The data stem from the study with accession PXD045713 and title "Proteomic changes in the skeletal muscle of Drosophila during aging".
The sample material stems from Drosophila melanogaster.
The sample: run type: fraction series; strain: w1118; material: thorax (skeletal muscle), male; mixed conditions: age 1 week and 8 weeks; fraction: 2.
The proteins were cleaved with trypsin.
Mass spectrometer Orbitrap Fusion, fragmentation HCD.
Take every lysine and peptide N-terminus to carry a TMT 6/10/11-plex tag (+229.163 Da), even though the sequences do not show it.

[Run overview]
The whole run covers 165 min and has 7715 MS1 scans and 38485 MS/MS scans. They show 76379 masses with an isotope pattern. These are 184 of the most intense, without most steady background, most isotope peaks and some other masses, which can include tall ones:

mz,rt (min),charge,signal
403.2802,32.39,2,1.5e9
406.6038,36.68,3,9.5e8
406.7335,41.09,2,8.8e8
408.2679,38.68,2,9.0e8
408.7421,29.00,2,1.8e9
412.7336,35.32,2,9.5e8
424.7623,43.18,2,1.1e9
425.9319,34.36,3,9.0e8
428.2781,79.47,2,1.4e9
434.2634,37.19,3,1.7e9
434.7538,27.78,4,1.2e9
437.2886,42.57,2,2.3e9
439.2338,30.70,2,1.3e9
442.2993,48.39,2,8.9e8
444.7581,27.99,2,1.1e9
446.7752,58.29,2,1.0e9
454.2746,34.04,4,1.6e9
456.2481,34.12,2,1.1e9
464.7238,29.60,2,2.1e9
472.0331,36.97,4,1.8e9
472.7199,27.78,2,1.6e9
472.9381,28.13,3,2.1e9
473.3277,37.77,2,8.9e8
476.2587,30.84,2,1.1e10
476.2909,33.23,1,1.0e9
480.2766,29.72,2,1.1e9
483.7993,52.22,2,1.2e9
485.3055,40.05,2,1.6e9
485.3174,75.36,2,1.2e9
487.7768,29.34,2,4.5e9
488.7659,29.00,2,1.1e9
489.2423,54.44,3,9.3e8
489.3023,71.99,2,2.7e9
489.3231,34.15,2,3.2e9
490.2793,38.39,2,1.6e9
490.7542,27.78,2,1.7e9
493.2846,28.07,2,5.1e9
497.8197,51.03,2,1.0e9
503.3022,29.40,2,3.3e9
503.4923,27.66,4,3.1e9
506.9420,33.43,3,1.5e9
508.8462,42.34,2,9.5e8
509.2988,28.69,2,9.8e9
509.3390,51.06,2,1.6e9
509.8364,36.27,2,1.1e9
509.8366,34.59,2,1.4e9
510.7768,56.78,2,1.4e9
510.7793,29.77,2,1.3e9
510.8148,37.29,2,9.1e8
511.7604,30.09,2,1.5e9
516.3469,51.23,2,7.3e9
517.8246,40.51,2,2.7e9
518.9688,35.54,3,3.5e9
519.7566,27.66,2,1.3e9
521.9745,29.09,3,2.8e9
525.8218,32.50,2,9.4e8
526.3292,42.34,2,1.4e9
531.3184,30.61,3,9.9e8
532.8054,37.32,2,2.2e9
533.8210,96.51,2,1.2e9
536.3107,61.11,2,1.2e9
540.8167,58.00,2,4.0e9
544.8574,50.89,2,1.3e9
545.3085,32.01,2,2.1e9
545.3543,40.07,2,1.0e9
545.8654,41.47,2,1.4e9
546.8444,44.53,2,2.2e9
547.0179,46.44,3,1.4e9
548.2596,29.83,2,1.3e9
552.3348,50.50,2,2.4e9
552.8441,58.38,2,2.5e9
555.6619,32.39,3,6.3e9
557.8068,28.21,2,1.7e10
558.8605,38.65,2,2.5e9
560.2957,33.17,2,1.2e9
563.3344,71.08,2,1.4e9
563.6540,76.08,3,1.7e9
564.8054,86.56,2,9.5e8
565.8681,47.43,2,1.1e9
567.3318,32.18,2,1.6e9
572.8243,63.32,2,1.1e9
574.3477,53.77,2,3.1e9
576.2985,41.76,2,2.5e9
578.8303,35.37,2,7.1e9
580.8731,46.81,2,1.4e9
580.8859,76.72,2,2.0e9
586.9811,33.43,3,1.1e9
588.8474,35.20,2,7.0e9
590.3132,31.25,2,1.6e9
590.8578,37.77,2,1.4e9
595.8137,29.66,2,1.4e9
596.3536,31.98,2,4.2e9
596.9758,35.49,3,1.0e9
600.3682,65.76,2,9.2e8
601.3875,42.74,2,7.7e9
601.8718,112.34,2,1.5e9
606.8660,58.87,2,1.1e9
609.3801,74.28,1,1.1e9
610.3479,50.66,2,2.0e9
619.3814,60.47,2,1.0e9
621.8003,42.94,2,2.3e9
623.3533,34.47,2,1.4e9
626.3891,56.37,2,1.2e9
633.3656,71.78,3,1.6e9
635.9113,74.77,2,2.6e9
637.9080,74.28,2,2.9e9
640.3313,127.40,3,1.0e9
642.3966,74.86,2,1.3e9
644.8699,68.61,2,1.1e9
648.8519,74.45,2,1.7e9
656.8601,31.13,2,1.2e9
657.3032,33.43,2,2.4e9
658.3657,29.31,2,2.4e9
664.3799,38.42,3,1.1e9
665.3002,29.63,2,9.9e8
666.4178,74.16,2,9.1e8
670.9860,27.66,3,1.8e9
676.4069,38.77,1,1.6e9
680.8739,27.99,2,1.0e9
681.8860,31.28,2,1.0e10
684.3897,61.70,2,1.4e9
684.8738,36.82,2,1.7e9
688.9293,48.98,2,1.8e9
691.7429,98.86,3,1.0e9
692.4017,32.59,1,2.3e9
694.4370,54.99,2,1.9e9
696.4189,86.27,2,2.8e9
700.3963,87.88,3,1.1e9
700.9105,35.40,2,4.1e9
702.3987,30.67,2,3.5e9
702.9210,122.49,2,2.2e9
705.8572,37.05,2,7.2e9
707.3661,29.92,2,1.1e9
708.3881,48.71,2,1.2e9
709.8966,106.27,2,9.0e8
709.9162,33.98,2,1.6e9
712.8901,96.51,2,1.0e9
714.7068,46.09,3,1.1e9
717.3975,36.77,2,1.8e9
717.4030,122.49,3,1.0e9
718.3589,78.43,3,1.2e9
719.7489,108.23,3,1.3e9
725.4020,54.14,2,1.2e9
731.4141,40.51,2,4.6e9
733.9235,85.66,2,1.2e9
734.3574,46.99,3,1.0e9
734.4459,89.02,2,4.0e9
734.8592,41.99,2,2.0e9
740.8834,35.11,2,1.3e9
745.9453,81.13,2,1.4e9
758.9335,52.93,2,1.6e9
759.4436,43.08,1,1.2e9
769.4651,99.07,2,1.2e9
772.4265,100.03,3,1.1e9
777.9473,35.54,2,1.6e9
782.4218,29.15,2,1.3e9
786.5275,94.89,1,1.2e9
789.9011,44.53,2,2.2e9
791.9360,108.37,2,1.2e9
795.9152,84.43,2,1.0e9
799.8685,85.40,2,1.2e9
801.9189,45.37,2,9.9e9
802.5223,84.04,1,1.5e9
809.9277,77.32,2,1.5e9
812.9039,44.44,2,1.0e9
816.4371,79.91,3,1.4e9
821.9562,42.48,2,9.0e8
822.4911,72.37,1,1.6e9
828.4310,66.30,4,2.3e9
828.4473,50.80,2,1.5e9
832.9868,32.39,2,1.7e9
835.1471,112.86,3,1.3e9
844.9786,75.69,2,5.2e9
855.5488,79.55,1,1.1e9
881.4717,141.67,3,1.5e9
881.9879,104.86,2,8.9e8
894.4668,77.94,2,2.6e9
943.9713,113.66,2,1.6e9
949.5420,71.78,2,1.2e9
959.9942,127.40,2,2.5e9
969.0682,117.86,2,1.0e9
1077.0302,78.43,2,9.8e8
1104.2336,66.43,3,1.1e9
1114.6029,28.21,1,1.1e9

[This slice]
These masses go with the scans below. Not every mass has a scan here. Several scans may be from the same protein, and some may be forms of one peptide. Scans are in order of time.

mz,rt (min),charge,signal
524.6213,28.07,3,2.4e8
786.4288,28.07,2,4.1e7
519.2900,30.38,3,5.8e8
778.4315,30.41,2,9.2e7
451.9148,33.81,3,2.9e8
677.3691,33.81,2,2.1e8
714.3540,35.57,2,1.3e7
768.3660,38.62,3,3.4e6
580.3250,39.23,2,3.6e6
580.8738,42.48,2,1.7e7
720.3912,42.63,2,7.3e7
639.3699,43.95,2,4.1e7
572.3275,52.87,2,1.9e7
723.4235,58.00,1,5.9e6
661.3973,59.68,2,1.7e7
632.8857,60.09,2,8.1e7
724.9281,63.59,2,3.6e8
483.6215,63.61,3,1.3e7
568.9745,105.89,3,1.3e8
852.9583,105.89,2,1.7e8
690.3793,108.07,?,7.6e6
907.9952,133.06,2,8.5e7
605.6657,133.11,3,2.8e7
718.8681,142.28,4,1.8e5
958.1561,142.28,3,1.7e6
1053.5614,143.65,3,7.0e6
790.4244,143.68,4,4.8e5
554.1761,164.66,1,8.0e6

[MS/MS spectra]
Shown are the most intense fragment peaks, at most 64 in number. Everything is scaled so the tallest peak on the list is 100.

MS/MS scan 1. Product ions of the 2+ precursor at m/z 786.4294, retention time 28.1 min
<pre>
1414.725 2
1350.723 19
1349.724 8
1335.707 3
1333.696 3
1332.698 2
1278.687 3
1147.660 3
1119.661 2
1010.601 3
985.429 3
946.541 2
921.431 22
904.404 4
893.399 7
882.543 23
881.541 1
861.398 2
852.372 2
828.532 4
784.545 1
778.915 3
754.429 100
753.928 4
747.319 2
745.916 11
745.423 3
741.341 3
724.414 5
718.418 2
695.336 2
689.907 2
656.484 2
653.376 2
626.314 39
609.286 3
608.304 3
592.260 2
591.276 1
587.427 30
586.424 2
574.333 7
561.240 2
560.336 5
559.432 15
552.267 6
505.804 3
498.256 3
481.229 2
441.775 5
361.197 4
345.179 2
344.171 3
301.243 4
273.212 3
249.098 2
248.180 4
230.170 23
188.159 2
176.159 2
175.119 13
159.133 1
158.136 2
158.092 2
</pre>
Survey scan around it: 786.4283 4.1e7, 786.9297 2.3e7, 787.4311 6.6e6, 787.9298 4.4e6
First choice: KPM[Oxidation]DQHWR 99%
Protein: Succinate dehydrogenase [ubiquinone] flavoprotein subunit, mitochondrial (SdhA, Q94523)
What each peak is: 754.429 prec-CH4SO^2+, 626.314 y4, 587.427 b1, 230.170 cleaved tag, 882.543 b4-CH4SO, 921.431 y7-CH4SO, 559.432 a1, 175.119 y1, 361.197 y2, 608.304 y4-H2O, 1147.660 b6-CH4SO, 609.286 y4-NH3, 741.341 y5, 498.256 y3, 1010.601 b5-CH4SO, 985.429 y7, 344.171 y2-NH3, 481.229 y3-NH3, 946.541 b4, 656.484 a2, 158.092 y1-NH3

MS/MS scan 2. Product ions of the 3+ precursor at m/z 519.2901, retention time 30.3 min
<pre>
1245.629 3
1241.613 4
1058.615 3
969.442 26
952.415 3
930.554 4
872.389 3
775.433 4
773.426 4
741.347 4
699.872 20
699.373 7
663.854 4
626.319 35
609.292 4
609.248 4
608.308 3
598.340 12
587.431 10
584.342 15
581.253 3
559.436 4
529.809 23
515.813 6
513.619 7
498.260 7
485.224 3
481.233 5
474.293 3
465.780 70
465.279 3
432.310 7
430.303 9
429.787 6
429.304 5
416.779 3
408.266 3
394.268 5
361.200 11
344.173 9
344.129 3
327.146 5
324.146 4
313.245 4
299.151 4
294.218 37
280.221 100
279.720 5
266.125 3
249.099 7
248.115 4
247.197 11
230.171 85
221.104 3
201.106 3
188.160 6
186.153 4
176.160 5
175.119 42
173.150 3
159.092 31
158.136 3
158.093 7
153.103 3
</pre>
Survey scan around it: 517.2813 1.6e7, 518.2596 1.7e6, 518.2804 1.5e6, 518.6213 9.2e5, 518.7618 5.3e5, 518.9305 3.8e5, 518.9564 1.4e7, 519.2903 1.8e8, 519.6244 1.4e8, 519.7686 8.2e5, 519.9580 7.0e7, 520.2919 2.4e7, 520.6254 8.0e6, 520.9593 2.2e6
Against scan 1, the neutral mass is about 16.00 Da lighter. The peaks in common include that scan's b1, y1, y2, y3, y4 and y5. Moved by the same mass: that scan's b4 to 930.554, y7 to 969.442.
First choice: KPMDQHWR 99%
Protein: Succinate dehydrogenase [ubiquinone] flavoprotein subunit, mitochondrial (SdhA, Q94523)
What each peak is: 230.171 cleaved tag, 465.780 b4^2+, 175.119 y1, 294.218 b1^2+, 626.319 y4, 159.092 imm(W), 969.442 y7, 529.809 b5^2+, 598.340 b6^2+, 361.200 y2, 587.431 b1, 344.173 y2-NH3, 498.260 y3, 513.619 prec-NH3^3+, 158.093 y1-NH3, 481.233 y3-NH3, 609.248 PMDQH internal, 741.347 y5, 609.292 y4-NH3, 930.554 b4, 559.436 a1, 324.146 HW internal, 608.308 y4-H2O, 408.266 b3^2+, 485.224 y7^2+, 266.125 QH internal, 344.129 PMD internal, 952.415 y7-NH3, 1058.615 b5, 872.389 y6

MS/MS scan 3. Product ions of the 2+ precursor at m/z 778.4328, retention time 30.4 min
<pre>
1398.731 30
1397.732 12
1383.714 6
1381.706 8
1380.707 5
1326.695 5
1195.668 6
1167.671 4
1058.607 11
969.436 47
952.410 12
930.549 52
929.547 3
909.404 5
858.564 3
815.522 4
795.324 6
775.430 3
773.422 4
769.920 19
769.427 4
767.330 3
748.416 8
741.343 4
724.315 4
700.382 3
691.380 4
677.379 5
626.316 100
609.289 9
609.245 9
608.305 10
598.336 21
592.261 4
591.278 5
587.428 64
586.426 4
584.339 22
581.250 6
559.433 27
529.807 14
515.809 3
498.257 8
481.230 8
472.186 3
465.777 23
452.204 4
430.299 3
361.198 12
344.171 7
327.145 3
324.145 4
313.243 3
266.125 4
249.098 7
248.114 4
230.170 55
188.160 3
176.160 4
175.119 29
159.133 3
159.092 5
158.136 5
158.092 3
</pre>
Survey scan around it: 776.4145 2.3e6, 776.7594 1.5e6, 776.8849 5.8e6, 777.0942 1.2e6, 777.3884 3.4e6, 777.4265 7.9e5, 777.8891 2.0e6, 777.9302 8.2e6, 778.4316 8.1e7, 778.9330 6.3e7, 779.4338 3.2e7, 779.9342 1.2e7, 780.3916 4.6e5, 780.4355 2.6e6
Same neutral mass as scan 2, at another charge and at about the same time. The peaks in common include that scan's b5^2+, b6^2+, y1, y2, y3, y4, y5 and y7.
First choice: KPMDQHWR 99%
Protein: Succinate dehydrogenase [ubiquinone] flavoprotein subunit, mitochondrial (SdhA, Q94523)
What each peak is: 626.316 y4, 587.428 b1, 230.170 cleaved tag, 930.549 b4, 969.436 y7, 175.119 y1, 559.433 a1, 465.777 b4^2+, 598.336 b6^2+, 769.920 prec-NH3^2+, 529.807 b5^2+, 361.198 y2, 952.410 y7-NH3, 1058.607 b5, 608.305 y4-H2O, 609.245 PMDQH internal, 609.289 y4-NH3, 498.257 y3, 481.230 y3-NH3, 344.171 y2-NH3, 795.324 PMDQHW internal, 1195.668 b6, 159.092 imm(W), 769.427 prec-H2O^2+, 266.125 QH internal, 741.343 y5, 324.145 HW internal, 452.204 QHW internal, 691.380 b7^2+, 724.315 y5-NH3, 1167.671 a6, 815.522 b3, 158.092 y1-NH3, 472.186 PMDQ internal

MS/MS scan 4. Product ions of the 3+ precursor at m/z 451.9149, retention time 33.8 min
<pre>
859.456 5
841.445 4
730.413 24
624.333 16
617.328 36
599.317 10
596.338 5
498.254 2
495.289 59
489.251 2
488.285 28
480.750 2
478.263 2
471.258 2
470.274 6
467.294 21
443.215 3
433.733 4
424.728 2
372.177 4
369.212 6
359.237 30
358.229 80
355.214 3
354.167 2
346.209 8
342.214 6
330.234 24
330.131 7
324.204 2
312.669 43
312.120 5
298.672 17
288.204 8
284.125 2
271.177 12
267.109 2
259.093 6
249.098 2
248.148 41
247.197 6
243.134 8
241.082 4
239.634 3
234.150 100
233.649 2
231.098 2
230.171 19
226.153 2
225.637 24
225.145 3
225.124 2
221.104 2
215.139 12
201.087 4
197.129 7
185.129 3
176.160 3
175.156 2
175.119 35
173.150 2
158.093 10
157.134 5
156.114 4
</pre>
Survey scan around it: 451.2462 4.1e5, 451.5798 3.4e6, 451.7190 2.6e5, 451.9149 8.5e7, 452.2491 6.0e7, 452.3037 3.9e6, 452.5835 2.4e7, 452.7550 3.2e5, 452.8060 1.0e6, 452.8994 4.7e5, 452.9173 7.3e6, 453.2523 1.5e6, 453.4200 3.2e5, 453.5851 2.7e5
First choice: QHELEEALR 99%
Protein: Short stop, isoform H (shot, A1Z9J3)
What each peak is: 358.229 b1, 495.289 b2, 312.669 b3^2+, 248.148 b2^2+, 617.328 y5, 175.119 y1, 359.237 y3, 488.285 y4, 730.413 y6, 330.234 a1, 467.294 a2, 230.171 cleaved tag, 624.333 b3, 271.177 y2-NH3, 215.139 EL-CO internal, 599.317 y5-H2O, 158.093 y1-NH3, 243.134 EL internal, 288.204 y2, 330.131 EEA internal, 259.093 EE internal, 369.212 b4^2+, 470.274 y4-H2O, 342.214 y3-NH3, 859.456 y7, 312.120 EEA-H2O internal, 596.338 a3, 157.134 AL-CO internal, 372.177 ELE internal, 433.733 b5^2+, 841.445 y7-H2O, 241.082 EE-H2O internal, 201.087 EA internal, 185.129 AL internal, 443.215 LEEA internal, 239.634 b2-NH3^2+, 249.098 HE-H2O internal, 471.258 y4-NH3, 267.109 HE internal, 225.124 EL-H2O internal, 424.728 b5-H2O^2+, 498.254 b6^2+, 231.098 EE-CO internal, 478.263 b2-NH3, 354.167 ELE-H2O internal, 489.251 b6-H2O^2+

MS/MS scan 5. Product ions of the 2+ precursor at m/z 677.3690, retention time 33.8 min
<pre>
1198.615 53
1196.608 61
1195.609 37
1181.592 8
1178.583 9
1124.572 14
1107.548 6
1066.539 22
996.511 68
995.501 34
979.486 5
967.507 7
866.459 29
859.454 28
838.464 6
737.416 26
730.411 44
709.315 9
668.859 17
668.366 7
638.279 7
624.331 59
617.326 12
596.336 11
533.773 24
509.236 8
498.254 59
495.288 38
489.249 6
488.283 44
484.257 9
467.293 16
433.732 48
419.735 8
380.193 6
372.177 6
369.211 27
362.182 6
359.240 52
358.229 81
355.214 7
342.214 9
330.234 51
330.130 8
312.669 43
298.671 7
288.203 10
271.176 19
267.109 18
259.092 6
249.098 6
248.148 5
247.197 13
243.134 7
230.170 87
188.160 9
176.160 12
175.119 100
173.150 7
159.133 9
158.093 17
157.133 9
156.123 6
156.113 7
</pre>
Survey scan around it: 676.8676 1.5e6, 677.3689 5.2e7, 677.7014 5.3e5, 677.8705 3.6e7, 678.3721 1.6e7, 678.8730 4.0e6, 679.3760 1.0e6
Same neutral mass as scan 4, at another charge and at about the same time. The peaks in common include scan 4's b6^2+, y1, y2, y3, y4, y5, y6 and y7.
First choice: QHELEEALR 99%
Protein: Short stop, isoform H (shot, A1Z9J3)
What each peak is: 175.119 y1, 230.170 cleaved tag, 358.229 b1, 996.511 y8, 624.331 b3, 498.254 b6^2+, 359.240 y3, 330.234 a1, 433.732 b5^2+, 488.283 y4, 730.411 y6, 495.288 b2, 995.501 b6, 866.459 b5, 859.454 y7, 369.211 b4^2+, 737.416 b4, 533.773 b7^2+, 1066.539 b7, 271.176 y2-NH3, 267.109 HE internal, 158.093 y1-NH3, 668.859 prec-NH3^2+, 467.293 a2, 617.326 y5, 596.336 a3, 288.203 y2, 342.214 y3-NH3, 330.130 EEA internal, 509.236 HELE internal, 668.366 prec-H2O^2+, 967.507 a6, 243.134 EL internal, 362.182 HEL-H2O internal, 838.464 a5, 489.249 b6-H2O^2+, 249.098 HE-H2O internal, 372.177 ELE internal, 259.092 EE internal, 380.193 HEL internal, 979.486 y8-NH3

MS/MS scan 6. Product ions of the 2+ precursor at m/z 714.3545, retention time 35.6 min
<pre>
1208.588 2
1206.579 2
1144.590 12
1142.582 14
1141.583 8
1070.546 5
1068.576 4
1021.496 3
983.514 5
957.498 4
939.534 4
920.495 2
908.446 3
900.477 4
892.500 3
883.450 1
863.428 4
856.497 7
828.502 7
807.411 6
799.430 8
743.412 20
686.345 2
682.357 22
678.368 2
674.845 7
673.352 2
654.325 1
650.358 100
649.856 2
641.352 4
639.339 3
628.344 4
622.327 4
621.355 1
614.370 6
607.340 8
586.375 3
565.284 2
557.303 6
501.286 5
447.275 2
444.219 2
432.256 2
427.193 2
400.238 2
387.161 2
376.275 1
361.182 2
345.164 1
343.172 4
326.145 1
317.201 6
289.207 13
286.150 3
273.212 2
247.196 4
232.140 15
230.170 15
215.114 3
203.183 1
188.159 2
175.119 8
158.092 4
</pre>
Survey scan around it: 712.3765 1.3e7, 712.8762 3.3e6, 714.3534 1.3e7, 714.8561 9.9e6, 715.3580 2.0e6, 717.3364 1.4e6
First choice: SM[Oxidation]TIEIM[Oxidation]EGR 99%
Protein: Succinate dehydrogenase [ubiquinone] flavoprotein subunit, mitochondrial (SdhA, Q94523)
What each peak is: 682.357 prec-CH4SO^2+, 743.412 b5-CH4SO, 230.170 cleaved tag, 232.140 y2, 289.207 a1, 799.430 y7-CH4SO, 175.119 y1, 856.497 b6-CH4SO, 557.303 y5-CH4SO, 614.370 b4-CH4SO, 807.411 b5, 317.201 b1, 501.286 b3-CH4SO, 900.477 y8-CH4SO, 863.428 y7, 158.092 y1-NH3, 343.172 y3-H2O, 892.500 a6, 215.114 y2-NH3, 686.345 y6-CH4SO, 678.368 b4, 361.182 y3, 565.284 b3, 400.238 b2-CH4SO, 920.495 b6, 444.219 y4-CH4SO

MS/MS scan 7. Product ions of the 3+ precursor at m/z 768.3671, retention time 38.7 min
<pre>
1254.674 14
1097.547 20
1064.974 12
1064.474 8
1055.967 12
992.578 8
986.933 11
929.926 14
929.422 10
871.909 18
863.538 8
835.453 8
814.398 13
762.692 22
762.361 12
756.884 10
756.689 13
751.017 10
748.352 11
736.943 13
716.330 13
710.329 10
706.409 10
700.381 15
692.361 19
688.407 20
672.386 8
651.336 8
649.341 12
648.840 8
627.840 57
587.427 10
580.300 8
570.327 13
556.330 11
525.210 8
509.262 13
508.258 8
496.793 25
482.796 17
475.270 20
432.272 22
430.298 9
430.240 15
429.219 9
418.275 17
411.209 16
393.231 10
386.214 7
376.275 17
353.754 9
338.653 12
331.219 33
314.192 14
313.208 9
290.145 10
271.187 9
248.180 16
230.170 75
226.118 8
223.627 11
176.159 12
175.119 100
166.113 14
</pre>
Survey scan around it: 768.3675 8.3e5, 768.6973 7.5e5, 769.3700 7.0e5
First choice: KFEEFDEEDDDDRR 99%
Protein: RE18101p (vir-1, Q8SZ36)
What each peak is: 175.119 y1, 230.170 cleaved tag, 627.840 b6^2+, 331.219 y2, 496.793 b4^2+, 432.272 b3^2+, 762.692 prec-NH3^3+, 692.361 b7^2+, 871.909 b10^2+, 1254.674 b6, 166.113 y2^2+, 314.192 y2-NH3, 929.926 b11^2+ isotope, 814.398 b9^2+, 570.327 b5^2+, 338.653 y5^2+, 762.361 prec-H2O^3+, 223.627 y3^2+, 986.933 b12^2+, 756.884 b8^2+, 929.422 b11^2+, 587.427 b1, 313.208 y2-H2O, 429.219 y3-NH3, 992.578 b4, 863.538 b3, 525.210 y8^2+

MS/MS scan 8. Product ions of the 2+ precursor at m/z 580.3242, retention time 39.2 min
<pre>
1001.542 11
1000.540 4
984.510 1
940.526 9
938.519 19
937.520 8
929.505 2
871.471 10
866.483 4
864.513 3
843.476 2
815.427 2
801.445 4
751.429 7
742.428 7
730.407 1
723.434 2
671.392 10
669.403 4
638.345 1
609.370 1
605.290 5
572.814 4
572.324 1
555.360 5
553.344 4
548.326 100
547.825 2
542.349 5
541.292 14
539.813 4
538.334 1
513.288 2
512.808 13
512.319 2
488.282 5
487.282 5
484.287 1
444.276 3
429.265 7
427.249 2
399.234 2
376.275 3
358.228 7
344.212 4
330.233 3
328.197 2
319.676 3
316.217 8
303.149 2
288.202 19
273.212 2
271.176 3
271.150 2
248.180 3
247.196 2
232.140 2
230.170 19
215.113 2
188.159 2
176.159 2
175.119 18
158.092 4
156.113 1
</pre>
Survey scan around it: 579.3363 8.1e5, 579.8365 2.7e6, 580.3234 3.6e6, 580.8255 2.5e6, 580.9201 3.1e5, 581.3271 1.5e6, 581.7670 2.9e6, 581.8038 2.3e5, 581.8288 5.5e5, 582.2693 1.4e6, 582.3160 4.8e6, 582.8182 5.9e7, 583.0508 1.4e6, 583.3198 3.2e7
First choice: NM[Oxidation]NPLLGR 90%
Protein: Sideroflexin-1-3 (Sfxn1-3, Q9VN13)
What each peak is: 548.326 prec-CH4SO^2+, 230.170 cleaved tag, 175.119 y1, 541.292 b3-CH4SO, 316.217 a1, 751.429 b5-CH4SO, 605.290 b3, 555.360 y5, 158.092 y1-NH3, 344.212 b1, 669.403 y6, 864.513 b6-CH4SO, 215.113 y2-NH3, 328.197 y3-NH3, 427.249 b2-CH4SO, 815.427 b5, 232.140 y2, 538.334 y5-NH3, 638.345 b4-CH4SO
Likely interfering peptide: QAIEAEIR (2+, m/z 579.84): 288.202 y2, 429.265 b2, 488.282 y4, 542.349 b3, 671.392 b4, 730.407 y6, 742.428 b5, 801.445 y7, 871.471 b6

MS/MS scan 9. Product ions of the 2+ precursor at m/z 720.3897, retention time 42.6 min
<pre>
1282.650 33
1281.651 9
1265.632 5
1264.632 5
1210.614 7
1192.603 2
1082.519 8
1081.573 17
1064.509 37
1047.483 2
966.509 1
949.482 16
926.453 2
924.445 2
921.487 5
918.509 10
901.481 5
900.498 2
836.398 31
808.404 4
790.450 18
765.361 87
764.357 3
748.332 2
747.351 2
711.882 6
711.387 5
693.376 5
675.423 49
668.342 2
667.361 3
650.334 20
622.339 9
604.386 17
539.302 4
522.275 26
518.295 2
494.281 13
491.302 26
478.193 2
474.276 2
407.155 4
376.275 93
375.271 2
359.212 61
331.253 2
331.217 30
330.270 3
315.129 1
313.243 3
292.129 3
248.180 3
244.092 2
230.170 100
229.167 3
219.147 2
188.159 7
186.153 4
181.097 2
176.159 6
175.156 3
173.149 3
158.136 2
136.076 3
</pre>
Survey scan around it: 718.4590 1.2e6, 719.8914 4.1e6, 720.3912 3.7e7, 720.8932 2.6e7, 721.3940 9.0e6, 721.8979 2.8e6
First choice: EYQDALDK 99%
Protein: Short stop, isoform H (shot, A1Z9J3)
What each peak is: 230.170 cleaved tag, 376.275 y1, 765.361 b4, 359.212 b1, 675.423 y4, 1064.509 b7, 836.398 b5, 331.217 a1, 522.275 b2, 491.302 y2, 650.334 b3, 790.450 y5, 1081.573 y7, 604.386 y3, 949.482 b6, 494.281 a2, 918.509 y6, 622.339 a3, 711.882 prec-NH3^2+, 711.387 prec-H2O^2+, 921.487 a6, 901.481 y6-NH3, 808.404 a5, 407.155 YQD internal, 136.076 imm(Y), 292.129 YQ internal, 474.276 y2-NH3, 478.193 YQDA internal, 900.498 y6-H2O, 244.092 QD internal, 748.332 b4-NH3, 1047.483 b7-NH3, 747.351 b4-H2O, 315.129 QDA internal

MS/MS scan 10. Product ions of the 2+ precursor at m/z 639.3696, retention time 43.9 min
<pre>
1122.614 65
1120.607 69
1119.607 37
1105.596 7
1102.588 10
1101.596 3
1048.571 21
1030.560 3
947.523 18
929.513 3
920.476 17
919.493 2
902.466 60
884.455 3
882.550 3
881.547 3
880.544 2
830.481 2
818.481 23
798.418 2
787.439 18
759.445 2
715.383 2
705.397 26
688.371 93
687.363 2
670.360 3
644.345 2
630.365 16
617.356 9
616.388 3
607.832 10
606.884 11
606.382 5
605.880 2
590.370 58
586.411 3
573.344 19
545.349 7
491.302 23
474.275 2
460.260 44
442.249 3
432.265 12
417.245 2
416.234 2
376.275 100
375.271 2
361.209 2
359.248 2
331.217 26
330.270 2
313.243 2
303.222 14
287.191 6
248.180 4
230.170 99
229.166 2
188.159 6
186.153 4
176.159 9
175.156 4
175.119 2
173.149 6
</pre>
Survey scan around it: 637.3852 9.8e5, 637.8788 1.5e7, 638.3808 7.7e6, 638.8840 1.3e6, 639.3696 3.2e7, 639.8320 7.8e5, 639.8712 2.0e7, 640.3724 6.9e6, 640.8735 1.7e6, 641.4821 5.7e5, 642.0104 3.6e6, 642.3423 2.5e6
First choice: TELDVDK 99%
Protein: RE07960p (Dmel\CG32147, Q8SZB7)
What each peak is: 376.275 y1, 230.170 cleaved tag, 688.371 b4, 902.466 b6, 590.370 y3, 460.260 b2, 331.217 b1, 705.397 y4, 491.302 y2, 818.481 y5, 573.344 b3, 947.523 y6, 787.439 b5, 630.365 prec-H2O^2+, 303.222 a1, 432.265 a2, 545.349 a3, 929.513 y6-H2O, 670.360 b4-H2O, 442.249 b2-H2O, 884.455 b6-H2O, 759.445 a5, 359.248 y1-NH3

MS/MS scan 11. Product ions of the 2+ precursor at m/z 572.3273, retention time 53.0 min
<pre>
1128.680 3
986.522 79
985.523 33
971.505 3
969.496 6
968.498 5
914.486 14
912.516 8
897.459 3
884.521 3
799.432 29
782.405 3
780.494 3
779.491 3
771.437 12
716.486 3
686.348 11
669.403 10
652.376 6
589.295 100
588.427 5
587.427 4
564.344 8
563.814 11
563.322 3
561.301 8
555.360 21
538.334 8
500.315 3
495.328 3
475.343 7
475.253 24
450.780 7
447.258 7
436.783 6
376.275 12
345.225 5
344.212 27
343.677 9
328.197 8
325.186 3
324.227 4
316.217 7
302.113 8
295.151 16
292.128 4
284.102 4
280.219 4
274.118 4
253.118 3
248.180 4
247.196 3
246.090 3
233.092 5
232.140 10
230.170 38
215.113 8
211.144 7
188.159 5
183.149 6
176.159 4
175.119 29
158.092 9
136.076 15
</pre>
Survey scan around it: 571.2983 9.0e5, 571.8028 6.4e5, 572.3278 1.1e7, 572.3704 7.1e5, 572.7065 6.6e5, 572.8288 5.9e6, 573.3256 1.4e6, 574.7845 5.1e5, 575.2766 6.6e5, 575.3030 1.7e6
Compared with scan 8, this peptide measures about 15.99 Da lighter. The peaks in common include that scan's b1, y1, y2, y5 and y6. Shifted by that mass: that scan's b3 to 589.295, b5 to 799.432.
First choice: NMNPLLGR 99%
Protein: Sideroflexin-1-3 (Sfxn1-3, Q9VN13)
What each peak is: 589.295 b3, 230.170 cleaved tag, 799.432 b5, 175.119 y1, 344.212 b1, 475.253 b2, 555.360 y5, 771.437 a5, 563.814 prec-NH3^2+, 686.348 b4, 669.403 y6, 232.140 y2, 158.092 y1-NH3, 215.113 y2-NH3, 561.301 a3, 538.334 y5-NH3, 912.516 b6, 328.197 y3-NH3, 447.258 a2, 316.217 a1, 211.144 PL internal, 652.376 y6-NH3, 183.149 PL-CO internal, 345.225 y3, 324.227 PLL internal, 246.090 MN internal, 325.186 NPL internal, 782.405 b5-NH3, 884.521 a6, 563.322 prec-H2O^2+

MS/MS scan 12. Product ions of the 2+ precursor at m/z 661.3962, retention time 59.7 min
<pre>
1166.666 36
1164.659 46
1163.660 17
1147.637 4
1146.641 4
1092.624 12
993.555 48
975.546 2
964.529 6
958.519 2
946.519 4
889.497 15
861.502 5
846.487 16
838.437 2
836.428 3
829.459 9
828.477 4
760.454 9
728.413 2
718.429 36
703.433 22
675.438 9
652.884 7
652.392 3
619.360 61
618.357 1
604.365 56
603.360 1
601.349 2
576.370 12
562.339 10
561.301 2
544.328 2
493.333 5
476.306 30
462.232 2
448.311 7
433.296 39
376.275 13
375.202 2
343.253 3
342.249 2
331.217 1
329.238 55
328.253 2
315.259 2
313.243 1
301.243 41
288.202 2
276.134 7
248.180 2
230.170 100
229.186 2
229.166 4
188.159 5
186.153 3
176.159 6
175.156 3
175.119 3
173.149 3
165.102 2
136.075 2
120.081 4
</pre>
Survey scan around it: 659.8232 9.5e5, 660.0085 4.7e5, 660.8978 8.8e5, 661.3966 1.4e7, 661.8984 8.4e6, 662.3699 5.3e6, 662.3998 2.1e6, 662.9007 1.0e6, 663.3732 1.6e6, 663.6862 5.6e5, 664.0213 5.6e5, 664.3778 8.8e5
First choice: VFQVGEGK 99%
Protein: Short stop, isoform H (shot, A1Z9J3)
What each peak is: 230.170 cleaved tag, 619.360 y4, 604.365 b3, 329.238 b1, 993.555 y7, 301.243 a1, 433.296 y2, 718.429 y5, 476.306 b2, 703.433 b4, 846.487 y6, 889.497 b6, 376.275 y1, 576.370 a3, 562.339 y3, 675.438 a4, 829.459 y6-NH3, 760.454 b5, 652.884 prec-NH3^2+, 276.134 FQ internal, 448.311 a2, 861.502 a6, 828.477 y6-H2O, 946.519 b7, 120.081 imm(F), 652.392 prec-H2O^2+, 975.546 y7-H2O, 544.328 y3-H2O, 375.202 FQV internal, 601.349 y4-H2O

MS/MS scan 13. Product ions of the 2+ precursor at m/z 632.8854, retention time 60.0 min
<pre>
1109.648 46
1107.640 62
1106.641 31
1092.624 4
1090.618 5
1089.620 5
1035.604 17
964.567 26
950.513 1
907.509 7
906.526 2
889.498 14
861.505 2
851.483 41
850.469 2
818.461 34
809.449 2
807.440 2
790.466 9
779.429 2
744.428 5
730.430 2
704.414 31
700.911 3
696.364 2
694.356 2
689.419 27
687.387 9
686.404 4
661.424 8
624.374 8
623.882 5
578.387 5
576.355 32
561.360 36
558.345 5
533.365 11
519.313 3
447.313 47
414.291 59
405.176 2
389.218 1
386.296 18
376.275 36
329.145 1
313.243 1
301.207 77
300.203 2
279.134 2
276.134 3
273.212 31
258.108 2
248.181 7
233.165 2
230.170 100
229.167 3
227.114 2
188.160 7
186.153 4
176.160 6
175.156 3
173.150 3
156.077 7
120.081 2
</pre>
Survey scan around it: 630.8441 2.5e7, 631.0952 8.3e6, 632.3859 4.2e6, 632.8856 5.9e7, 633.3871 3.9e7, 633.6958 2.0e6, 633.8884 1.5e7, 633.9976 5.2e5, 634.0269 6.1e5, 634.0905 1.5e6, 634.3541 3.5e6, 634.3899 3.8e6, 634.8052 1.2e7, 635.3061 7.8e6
First choice: ALFQEAK 99%
Protein: Ribokinase (Dmel\CG13369, O77425)
What each peak is: 230.170 cleaved tag, 301.207 b1, 414.291 b2, 447.313 y2, 851.483 y5, 561.360 b3, 376.275 y1, 818.461 b5, 576.355 y3, 273.212 a1, 704.414 y4, 689.419 b4, 964.567 y6, 386.296 a2, 889.498 b6, 533.365 a3, 790.466 a5, 687.387 y4-NH3, 624.374 prec-NH3^2+, 661.424 a4, 623.882 prec-H2O^2+, 558.345 y3-H2O, 686.404 y4-H2O, 276.134 FQ internal, 120.081 imm(F), 861.505 a6, 405.176 FQE internal, 258.108 QE internal, 389.218 LFQ internal, 329.145 QEA internal

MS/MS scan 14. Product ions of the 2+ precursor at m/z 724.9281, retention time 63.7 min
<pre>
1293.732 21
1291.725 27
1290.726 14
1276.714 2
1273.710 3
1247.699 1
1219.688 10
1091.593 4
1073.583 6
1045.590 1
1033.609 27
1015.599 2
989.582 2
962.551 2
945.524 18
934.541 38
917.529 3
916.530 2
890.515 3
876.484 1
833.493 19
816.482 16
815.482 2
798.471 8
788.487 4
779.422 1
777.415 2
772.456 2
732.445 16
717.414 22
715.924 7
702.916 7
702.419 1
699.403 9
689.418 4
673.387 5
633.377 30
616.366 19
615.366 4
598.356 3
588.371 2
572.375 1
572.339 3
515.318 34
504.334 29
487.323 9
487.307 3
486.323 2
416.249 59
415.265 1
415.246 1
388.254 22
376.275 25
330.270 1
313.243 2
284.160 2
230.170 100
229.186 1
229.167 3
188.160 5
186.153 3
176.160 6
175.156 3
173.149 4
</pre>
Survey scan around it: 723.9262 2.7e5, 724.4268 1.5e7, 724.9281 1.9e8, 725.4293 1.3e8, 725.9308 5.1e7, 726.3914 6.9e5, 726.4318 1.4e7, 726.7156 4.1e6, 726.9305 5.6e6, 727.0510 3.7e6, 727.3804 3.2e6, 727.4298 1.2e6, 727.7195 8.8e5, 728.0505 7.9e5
First choice: WVTTVEQK 99%
Protein: Short stop, isoform H (shot, A1Z9J3)
What each peak is: 230.170 cleaved tag, 416.249 b1, 934.541 y6, 515.318 b2, 633.377 y3, 504.334 y2, 1033.609 y7, 376.275 y1, 717.414 b4, 388.254 a1, 833.493 y5, 616.366 b3, 945.524 b6, 816.482 b5, 732.445 y4, 699.403 b4-H2O, 487.323 a2, 798.471 b5-H2O, 715.924 prec-H2O^2+, 1073.583 b7, 615.366 y3-H2O, 788.487 a5, 689.418 a4, 487.307 y2-NH3, 917.529 a6, 598.356 b3-H2O, 916.530 y6-H2O, 486.323 y2-H2O, 588.371 a3, 1015.599 y7-H2O, 815.482 y5-H2O, 1045.590 a7

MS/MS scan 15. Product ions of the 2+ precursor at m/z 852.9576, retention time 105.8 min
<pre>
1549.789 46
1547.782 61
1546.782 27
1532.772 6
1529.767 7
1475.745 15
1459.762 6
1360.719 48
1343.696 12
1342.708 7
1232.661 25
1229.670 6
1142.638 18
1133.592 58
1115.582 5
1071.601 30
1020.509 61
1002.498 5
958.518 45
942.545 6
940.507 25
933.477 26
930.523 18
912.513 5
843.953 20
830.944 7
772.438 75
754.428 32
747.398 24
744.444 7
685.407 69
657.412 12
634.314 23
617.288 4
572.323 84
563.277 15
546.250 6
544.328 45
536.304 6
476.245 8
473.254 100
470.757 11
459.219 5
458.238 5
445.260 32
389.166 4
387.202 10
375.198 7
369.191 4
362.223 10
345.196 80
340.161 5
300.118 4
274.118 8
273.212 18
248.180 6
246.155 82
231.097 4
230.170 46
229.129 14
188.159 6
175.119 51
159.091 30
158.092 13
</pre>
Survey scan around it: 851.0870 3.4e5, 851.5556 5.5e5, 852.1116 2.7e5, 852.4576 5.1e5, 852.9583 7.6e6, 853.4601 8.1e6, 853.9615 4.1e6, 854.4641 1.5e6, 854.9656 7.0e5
First choice: DQVLSWLASTEAR 99%
Protein: Short stop, isoform H (shot, A1Z9J3)
What each peak is: 473.254 b2, 572.323 b3, 246.155 y2, 345.196 b1, 772.438 b5, 685.407 b4, 1020.509 y9, 1133.592 y10, 175.119 y1, 1360.719 y12, 230.170 cleaved tag, 544.328 a3, 958.518 b6, 445.260 a2, 754.428 b5-H2O, 159.091 imm(W), 1071.601 b7, 933.477 y8, 1232.661 y11, 940.507 b6-H2O, 747.398 y7, 634.314 y6, 843.953 prec-H2O^2+, 930.523 a6, 1142.638 b8, 563.277 y5, 229.129 y2-NH3, 158.092 y1-NH3, 657.412 a4, 1343.696 y12-NH3, 387.202 LSW internal, 274.118 SW internal, 476.245 y4, 1342.708 y12-H2O, 744.444 a5, 375.198 y3, 1459.762 b11, 1229.670 b9, 546.250 y5-NH3, 459.219 y4-NH3, 1002.498 y9-H2O, 458.238 y4-H2O, 1115.582 y10-H2O, 389.166 ASTE internal, 369.191 LSW-H2O internal, 231.097 TE internal, 617.288 y6-NH3

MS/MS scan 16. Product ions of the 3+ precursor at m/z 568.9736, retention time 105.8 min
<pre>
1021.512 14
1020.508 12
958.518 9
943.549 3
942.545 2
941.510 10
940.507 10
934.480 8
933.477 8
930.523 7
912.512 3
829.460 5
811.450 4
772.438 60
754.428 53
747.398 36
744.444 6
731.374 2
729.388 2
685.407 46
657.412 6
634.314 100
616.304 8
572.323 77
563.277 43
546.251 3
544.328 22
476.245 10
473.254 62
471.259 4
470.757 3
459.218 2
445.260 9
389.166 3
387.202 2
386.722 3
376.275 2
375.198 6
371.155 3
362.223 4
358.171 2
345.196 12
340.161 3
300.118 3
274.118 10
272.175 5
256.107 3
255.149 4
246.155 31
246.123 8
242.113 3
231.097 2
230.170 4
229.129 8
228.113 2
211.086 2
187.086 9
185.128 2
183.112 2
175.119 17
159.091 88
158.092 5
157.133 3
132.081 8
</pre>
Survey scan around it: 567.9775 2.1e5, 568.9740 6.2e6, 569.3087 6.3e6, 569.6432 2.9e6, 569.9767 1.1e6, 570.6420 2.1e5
The same neutral mass as scan 15, in a different charge state and at about the same time. Shared peaks include scan 15's y2, y3, y4, y5, y6, y7, y8 and y9.
First choice: DQVLSWLASTEAR 99%
Protein: Short stop, isoform H (shot, A1Z9J3)
What each peak is: 634.314 y6, 159.091 imm(W), 572.323 b3, 473.254 b2, 772.438 b5, 754.428 b5-H2O, 685.407 b4, 563.277 y5, 747.398 y7, 246.155 y2, 544.328 a3, 175.119 y1, 1021.512 y9 isotope, 1020.508 y9, 345.196 b1, 941.510 b6-H2O isotope, 274.118 SW internal, 476.245 y4, 940.507 b6-H2O, 445.260 a2, 958.518 b6, 246.123 SW-CO internal, 934.480 y8 isotope, 616.304 y6-H2O, 933.477 y8, 229.129 y2-NH3, 930.523 a6, 744.444 a5, 657.412 a4, 375.198 y3, 158.092 y1-NH3, 230.170 cleaved tag, 389.166 ASTE internal, 157.133 LA-CO internal, 256.107 SW-H2O internal, 546.251 y5-NH3, 729.388 y7-H2O, 231.097 TE internal, 185.128 LA internal, 358.171 y3-NH3, 459.218 y4-NH3, 387.202 LSW internal

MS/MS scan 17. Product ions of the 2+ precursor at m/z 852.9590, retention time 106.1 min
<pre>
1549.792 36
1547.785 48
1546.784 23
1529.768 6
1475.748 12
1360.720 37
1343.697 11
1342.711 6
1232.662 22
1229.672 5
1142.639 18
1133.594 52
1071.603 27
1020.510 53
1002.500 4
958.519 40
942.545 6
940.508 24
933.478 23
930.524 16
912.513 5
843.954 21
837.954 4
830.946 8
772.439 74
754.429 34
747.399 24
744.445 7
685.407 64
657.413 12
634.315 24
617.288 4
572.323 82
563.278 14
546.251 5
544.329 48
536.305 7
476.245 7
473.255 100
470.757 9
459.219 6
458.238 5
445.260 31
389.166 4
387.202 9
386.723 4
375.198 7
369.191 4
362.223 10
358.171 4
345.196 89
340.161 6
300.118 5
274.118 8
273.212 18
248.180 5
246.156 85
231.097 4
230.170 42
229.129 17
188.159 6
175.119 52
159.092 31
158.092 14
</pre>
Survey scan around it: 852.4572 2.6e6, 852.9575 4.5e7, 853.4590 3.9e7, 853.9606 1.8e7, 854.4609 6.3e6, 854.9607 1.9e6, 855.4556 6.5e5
The same precursor as scan 15 and at about the same time. The peaks in common include that scan's y5, y6, y7, y8, y9, y10, y11 and y12.
First choice: DQVLSWLASTEAR 99%
Protein: Short stop, isoform H (shot, A1Z9J3)
What each peak is: 473.255 b2, 345.196 b1, 246.156 y2, 572.323 b3, 772.439 b5, 685.407 b4, 1020.510 y9, 175.119 y1, 1133.594 y10, 544.329 a3, 230.170 cleaved tag, 958.519 b6, 1360.720 y12, 754.429 b5-H2O, 445.260 a2, 159.092 imm(W), 1071.603 b7, 634.315 y6, 747.399 y7, 940.508 b6-H2O, 933.478 y8, 1232.662 y11, 843.954 prec-H2O^2+, 1142.639 b8, 229.129 y2-NH3, 930.524 a6, 563.278 y5, 158.092 y1-NH3, 657.413 a4, 1343.697 y12-NH3, 387.202 LSW internal, 274.118 SW internal, 476.245 y4, 375.198 y3, 744.445 a5, 459.219 y4-NH3, 1342.711 y12-H2O, 458.238 y4-H2O, 546.251 y5-NH3, 1229.672 b9, 369.191 LSW-H2O internal, 358.171 y3-NH3, 617.288 y6-NH3, 231.097 TE internal, 1002.500 y9-H2O, 389.166 ASTE internal

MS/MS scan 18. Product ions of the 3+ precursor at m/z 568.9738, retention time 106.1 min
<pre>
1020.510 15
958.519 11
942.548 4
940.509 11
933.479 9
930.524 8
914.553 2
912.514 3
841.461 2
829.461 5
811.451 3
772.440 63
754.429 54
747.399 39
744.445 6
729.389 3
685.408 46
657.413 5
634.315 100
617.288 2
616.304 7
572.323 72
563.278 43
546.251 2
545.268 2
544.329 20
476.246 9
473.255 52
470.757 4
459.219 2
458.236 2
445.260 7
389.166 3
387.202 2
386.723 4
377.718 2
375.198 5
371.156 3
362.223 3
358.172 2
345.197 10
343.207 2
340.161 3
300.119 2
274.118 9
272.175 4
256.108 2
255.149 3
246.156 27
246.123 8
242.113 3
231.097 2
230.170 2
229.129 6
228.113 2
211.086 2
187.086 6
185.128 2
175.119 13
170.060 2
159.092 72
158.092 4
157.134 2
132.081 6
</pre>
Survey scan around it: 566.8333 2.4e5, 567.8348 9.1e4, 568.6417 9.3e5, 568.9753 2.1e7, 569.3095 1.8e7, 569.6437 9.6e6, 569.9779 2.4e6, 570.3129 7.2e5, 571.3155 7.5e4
Same precursor as scan 16 and at about the same time. Shared peaks include scan 16's y2, y3, y4, y5, y6, y7, y8 and y9.
First choice: DQVLSWLASTEAR 99%
Protein: Short stop, isoform H (shot, A1Z9J3)
What each peak is: 634.315 y6, 159.092 imm(W), 572.323 b3, 772.440 b5, 754.429 b5-H2O, 473.255 b2, 685.408 b4, 563.278 y5, 747.399 y7, 246.156 y2, 544.329 a3, 1020.510 y9, 175.119 y1, 958.519 b6, 940.509 b6-H2O, 345.197 b1, 476.246 y4, 933.479 y8, 274.118 SW internal, 930.524 a6, 246.123 SW-CO internal, 616.304 y6-H2O, 445.260 a2, 744.445 a5, 229.129 y2-NH3, 657.413 a4, 375.198 y3, 158.092 y1-NH3, 389.166 ASTE internal, 729.389 y7-H2O, 545.268 y5-H2O, 256.108 SW-H2O internal, 157.134 LA-CO internal, 231.097 TE internal, 617.288 y6-NH3, 459.219 y4-NH3, 546.251 y5-NH3, 185.128 LA internal, 358.172 y3-NH3, 230.170 cleaved tag, 387.202 LSW internal, 458.236 y4-H2O

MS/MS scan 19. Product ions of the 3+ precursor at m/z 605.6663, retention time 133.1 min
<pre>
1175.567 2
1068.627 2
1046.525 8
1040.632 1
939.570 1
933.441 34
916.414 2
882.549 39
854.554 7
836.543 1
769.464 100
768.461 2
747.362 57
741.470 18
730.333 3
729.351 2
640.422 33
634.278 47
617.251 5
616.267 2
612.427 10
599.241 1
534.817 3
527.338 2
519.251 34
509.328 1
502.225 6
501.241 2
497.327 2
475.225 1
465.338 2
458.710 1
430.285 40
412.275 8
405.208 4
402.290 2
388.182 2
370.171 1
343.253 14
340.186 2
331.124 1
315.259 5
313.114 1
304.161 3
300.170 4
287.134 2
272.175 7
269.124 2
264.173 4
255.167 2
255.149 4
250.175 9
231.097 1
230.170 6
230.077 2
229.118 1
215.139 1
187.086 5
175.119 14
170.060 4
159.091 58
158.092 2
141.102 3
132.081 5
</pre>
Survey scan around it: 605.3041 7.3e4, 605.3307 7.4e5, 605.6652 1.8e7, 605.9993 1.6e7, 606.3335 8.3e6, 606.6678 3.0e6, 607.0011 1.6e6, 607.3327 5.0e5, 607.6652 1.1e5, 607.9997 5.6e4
First choice: ISPLELWLDNTER 99%
Protein: Short stop, isoform H (shot, A1Z9J3)
What each peak is: 769.464 b5, 159.091 imm(W), 747.362 y6, 634.278 y5, 430.285 b2, 882.549 b6, 933.441 y7, 519.251 y4, 640.422 b4, 741.470 a5, 175.119 y1, 343.253 b1, 612.427 a4, 412.275 b2-H2O, 1046.525 y8, 272.175 LW-CO internal, 854.554 a6, 502.225 y4-NH3, 230.170 cleaved tag, 315.259 a1, 617.251 y5-NH3, 300.170 LW internal, 405.208 y3, 730.333 y6-NH3, 304.161 y2, 916.414 y7-NH3, 1175.567 y9, 287.134 y2-NH3, 388.182 y3-NH3, 402.290 a2, 1068.627 b7, 527.338 b3, 616.267 y5-H2O, 230.077 DN internal, 729.351 y6-H2O, 158.092 y1-NH3, 501.241 y4-H2O, 340.186 PLE internal, 458.710 y7-NH3^2+, 509.328 b3-H2O, 231.097 TE internal, 331.124 DNT internal, 313.114 DNT-H2O internal, 229.118 LD internal, 1040.632 a7

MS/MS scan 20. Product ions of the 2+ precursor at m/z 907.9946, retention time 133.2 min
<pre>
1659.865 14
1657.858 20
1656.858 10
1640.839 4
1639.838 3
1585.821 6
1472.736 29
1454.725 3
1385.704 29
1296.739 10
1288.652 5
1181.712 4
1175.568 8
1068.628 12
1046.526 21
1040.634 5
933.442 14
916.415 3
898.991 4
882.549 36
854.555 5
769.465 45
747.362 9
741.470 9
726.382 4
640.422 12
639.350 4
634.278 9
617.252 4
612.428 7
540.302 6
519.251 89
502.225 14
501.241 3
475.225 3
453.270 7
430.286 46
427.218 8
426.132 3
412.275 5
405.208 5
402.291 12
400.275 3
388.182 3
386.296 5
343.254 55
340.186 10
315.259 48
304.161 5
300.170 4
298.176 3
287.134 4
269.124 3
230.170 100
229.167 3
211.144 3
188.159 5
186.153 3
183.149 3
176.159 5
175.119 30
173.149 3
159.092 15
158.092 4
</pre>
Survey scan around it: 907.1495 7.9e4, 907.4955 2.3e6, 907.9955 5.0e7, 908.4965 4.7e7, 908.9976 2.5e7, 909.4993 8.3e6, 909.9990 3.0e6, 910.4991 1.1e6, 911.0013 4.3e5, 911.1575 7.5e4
Same neutral mass as scan 19, at another charge and at about the same time. Shared peaks include that scan's y2, y3, y4, y5, y6, y7, y8 and y9.
First choice: ISPLELWLDNTER 99%
Protein: Short stop, isoform H (shot, A1Z9J3)
What each peak is: 230.170 cleaved tag, 519.251 y4, 343.254 b1, 315.259 a1, 430.286 b2, 769.465 b5, 882.549 b6, 175.119 y1, 1385.704 y11, 1472.736 y12, 1046.526 y8, 159.092 imm(W), 933.442 y7, 502.225 y4-NH3, 640.422 b4, 1068.628 b7, 402.291 a2, 1296.739 b9, 340.186 PLE internal, 634.278 y5, 741.470 a5, 747.362 y6, 1175.568 y9, 427.218 SPLE internal, 612.428 a4, 453.270 PLEL internal, 304.161 y2, 854.555 a6, 405.208 y3, 1040.634 a7, 412.275 b2-H2O, 1288.652 y10, 617.252 y5-NH3, 1181.712 b8, 898.991 prec-H2O^2+, 300.170 LW internal, 287.134 y2-NH3, 158.092 y1-NH3, 639.350 PLELW internal, 183.149 PL-CO internal, 211.144 PL internal, 388.182 y3-NH3, 916.415 y7-NH3, 1454.725 y12-H2O, 298.176 SPL internal, 501.241 y4-H2O

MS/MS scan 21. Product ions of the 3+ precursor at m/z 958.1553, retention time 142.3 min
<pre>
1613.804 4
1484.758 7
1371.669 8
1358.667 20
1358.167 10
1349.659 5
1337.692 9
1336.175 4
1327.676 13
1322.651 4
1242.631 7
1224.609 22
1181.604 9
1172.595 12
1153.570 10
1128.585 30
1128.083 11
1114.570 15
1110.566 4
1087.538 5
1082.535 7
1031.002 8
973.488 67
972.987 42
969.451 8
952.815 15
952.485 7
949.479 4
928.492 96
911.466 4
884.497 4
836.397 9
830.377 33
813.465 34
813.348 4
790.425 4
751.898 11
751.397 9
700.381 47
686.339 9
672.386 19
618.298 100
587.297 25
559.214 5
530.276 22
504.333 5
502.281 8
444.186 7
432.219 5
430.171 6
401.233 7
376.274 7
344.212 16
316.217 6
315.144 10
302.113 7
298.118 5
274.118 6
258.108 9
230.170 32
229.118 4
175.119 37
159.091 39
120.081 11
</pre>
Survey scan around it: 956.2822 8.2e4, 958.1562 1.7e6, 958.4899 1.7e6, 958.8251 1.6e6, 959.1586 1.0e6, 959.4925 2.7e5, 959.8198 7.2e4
First choice: NGEGLIDWQEFIAALRPDWQER 99%
Protein: Short stop, isoform H (shot, A1Z9J3)
What each peak is: 618.298 y4, 928.492 b7, 973.488 y15^2+ isotope, 700.381 b5, 972.987 y15^2+, 159.091 imm(W), 175.119 y1, 813.465 b6, 830.377 y6, 230.170 cleaved tag, 587.297 b4, 1224.609 b9-H2O, 530.276 b3, 672.386 a5, 344.212 b1, 952.815 prec-NH3^3+ isotope, 1114.570 b8, 751.898 y12^2+ isotope, 120.081 imm(F), 1128.083 b18^2+, 1153.570 y9-NH3, 315.144 WQ internal, 1337.692 y11-NH3, 258.108 QE internal, 751.397 y12^2+, 502.281 a3, 969.451 y7-NH3, 1371.669 b10, 1242.631 b9, 1082.535 y8-NH3, 952.485 prec-NH3^3+, 401.233 b2, 444.186 WQE internal, 1484.758 y12-NH3, 302.113 DW internal, 316.217 a1, 274.118 DW-CO internal, 430.171 DWQ internal, 559.214 DWQE internal, 432.219 y3, 1613.804 b12-H2O, 911.466 b7-NH3, 229.118 ID internal, 813.348 y6-NH3

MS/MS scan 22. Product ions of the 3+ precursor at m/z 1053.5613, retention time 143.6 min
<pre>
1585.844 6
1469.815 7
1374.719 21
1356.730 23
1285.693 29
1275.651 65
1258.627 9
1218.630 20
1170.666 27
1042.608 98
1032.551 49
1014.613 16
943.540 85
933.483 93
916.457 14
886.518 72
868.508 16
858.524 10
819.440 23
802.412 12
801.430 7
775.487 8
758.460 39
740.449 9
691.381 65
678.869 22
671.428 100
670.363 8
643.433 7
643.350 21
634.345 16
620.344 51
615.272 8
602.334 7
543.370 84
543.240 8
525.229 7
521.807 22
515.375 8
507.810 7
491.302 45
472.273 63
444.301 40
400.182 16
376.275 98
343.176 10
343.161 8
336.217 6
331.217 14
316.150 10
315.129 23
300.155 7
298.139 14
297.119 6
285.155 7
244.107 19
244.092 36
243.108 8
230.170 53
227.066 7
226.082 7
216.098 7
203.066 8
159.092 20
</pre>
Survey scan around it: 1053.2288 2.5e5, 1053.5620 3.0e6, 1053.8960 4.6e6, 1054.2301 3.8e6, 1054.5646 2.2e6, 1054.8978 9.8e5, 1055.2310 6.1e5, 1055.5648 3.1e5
First choice: TLVQSQGVQDALDSLVGWVNQAEDK 99%
Protein: Short stop, isoform H (shot, A1Z9J3)
What each peak is: 671.428 b4, 1042.608 b8, 376.275 y1, 933.483 y6, 943.540 b7, 543.370 b3, 886.518 b6, 1275.651 y9, 691.381 y4, 230.170 cleaved tag, 620.344 y3, 1032.551 y7, 491.302 y2, 444.301 b2, 758.460 b5, 244.092 QD internal, 1285.693 b10, 1170.666 b9, 315.129 QDA internal, 1356.730 b11, 819.440 y5, 1374.719 y10, 1218.630 y8, 159.092 imm(W), 244.107 GW internal, 400.182 GVQD internal, 868.508 b6-H2O, 1014.613 a8, 298.139 LDS-H2O internal, 331.217 b1, 916.457 y6-NH3, 802.412 y5-NH3, 316.150 LDS internal, 343.176 VGW internal, 858.524 a6, 1258.627 y9-NH3, 740.449 b5-H2O, 243.108 NQ internal, 203.066 DS internal, 343.161 VQD internal, 515.375 a3, 1469.815 b12, 300.155 DAL internal, 801.430 y5-H2O, 643.433 a4, 285.155 QGV internal, 602.334 y3-H2O, 216.098 QS internal

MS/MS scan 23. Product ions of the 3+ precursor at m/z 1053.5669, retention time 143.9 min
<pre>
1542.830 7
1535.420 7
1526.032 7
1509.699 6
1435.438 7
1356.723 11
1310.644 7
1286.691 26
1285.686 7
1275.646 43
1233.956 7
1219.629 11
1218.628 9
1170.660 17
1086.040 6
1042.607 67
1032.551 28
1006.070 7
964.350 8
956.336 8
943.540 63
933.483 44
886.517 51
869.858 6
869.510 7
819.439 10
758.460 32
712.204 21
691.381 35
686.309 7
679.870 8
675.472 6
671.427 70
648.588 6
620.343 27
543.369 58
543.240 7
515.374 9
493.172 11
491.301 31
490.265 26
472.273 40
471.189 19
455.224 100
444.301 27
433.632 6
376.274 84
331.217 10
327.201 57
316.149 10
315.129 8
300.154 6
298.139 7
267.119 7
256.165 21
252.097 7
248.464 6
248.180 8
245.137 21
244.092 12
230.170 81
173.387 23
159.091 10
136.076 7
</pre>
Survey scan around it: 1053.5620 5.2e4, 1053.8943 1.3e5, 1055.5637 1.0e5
The same precursor as scan 22 and at about the same time. Shared peaks include scan 22's y2, y3, y4, y5, y6, y7, y8 and y9.
First choice: TLVQSQGVQDALDSLVGWVNQAEDK 90%
Protein: Short stop, isoform H (shot, A1Z9J3)
What each peak is: 376.274 y1, 230.170 cleaved tag, 671.427 b4, 1042.607 b8, 943.540 b7, 543.369 b3, 886.517 b6, 933.483 y6, 1275.646 y9, 691.381 y4, 758.460 b5, 491.301 y2, 1032.551 y7, 620.343 y3, 444.301 b2, 1170.660 b9, 244.092 QD internal, 1356.723 b11, 1219.629 y8 isotope, 159.091 imm(W), 331.217 b1, 316.149 LDS internal, 819.439 y5, 515.374 a3, 1218.628 y8, 315.129 QDA internal, 298.139 LDS-H2O internal, 1285.686 b10, 300.154 DAL internal

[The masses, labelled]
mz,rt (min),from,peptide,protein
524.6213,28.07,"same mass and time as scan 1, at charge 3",KPM[Oxidation]DQHWR,SdhA
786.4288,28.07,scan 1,KPM[Oxidation]DQHWR,SdhA
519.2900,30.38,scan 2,KPMDQHWR,SdhA
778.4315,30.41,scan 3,KPMDQHWR,SdhA
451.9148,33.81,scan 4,QHELEEALR,shot
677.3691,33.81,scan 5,QHELEEALR,shot
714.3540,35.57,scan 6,SM[Oxidation]TIEIM[Oxidation]EGR,SdhA
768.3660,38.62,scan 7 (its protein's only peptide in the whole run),KFEEFDEEDDDDRR,vir-1 (rests on one peptide)
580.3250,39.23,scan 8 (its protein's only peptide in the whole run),NM[Oxidation]NPLLGR,Sfxn1-3 (rests on one peptide)
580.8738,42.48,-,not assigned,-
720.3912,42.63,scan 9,EYQDALDK,shot
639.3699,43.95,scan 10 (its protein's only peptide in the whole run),TELDVDK,RE07960p (Q8SZB7) (rests on one peptide)
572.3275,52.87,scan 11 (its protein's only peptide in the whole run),NMNPLLGR,Sfxn1-3 (rests on one peptide)
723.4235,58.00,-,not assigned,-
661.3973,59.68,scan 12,VFQVGEGK,shot
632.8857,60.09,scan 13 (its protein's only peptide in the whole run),ALFQEAK,Ribokinase (O77425) (rests on one peptide)
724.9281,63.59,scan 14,WVTTVEQK,shot
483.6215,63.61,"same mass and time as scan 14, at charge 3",WVTTVEQK,shot
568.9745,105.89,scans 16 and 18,DQVLSWLASTEAR,shot
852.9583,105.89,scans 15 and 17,DQVLSWLASTEAR,shot
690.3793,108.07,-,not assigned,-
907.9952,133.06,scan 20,ISPLELWLDNTER,shot
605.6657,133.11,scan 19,ISPLELWLDNTER,shot
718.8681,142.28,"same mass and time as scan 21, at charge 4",NGEGLIDWQEFIAALRPDWQER,shot
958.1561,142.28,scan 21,NGEGLIDWQEFIAALRPDWQER,shot
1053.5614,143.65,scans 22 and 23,TLVQSQGVQDALDSLVGWVNQAEDK,shot
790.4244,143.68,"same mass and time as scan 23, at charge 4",TLVQSQGVQDALDSLVGWVNQAEDK,shot
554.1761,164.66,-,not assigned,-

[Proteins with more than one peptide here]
- Scans 1, 2, 3 and 6: 2 peptides of Succinate dehydrogenase [ubiquinone] flavoprotein subunit, mitochondrial (SdhA, Q94523). These scans cover residues 343-352 and 614-621 of its 661 residues.
- Scans 4, 5, 9, 12, 14, 15, 16, 17, 18, 19, 20, 21, 22 and 23: 8 peptides of Short stop, isoform H (shot, A1Z9J3). These scans cover residues 4958-4965, 5192-5199, 5301-5325, 5530-5542, 6670-6682, 7629-7637, 8422-8443 and 8471-8478 of its 8805 residues.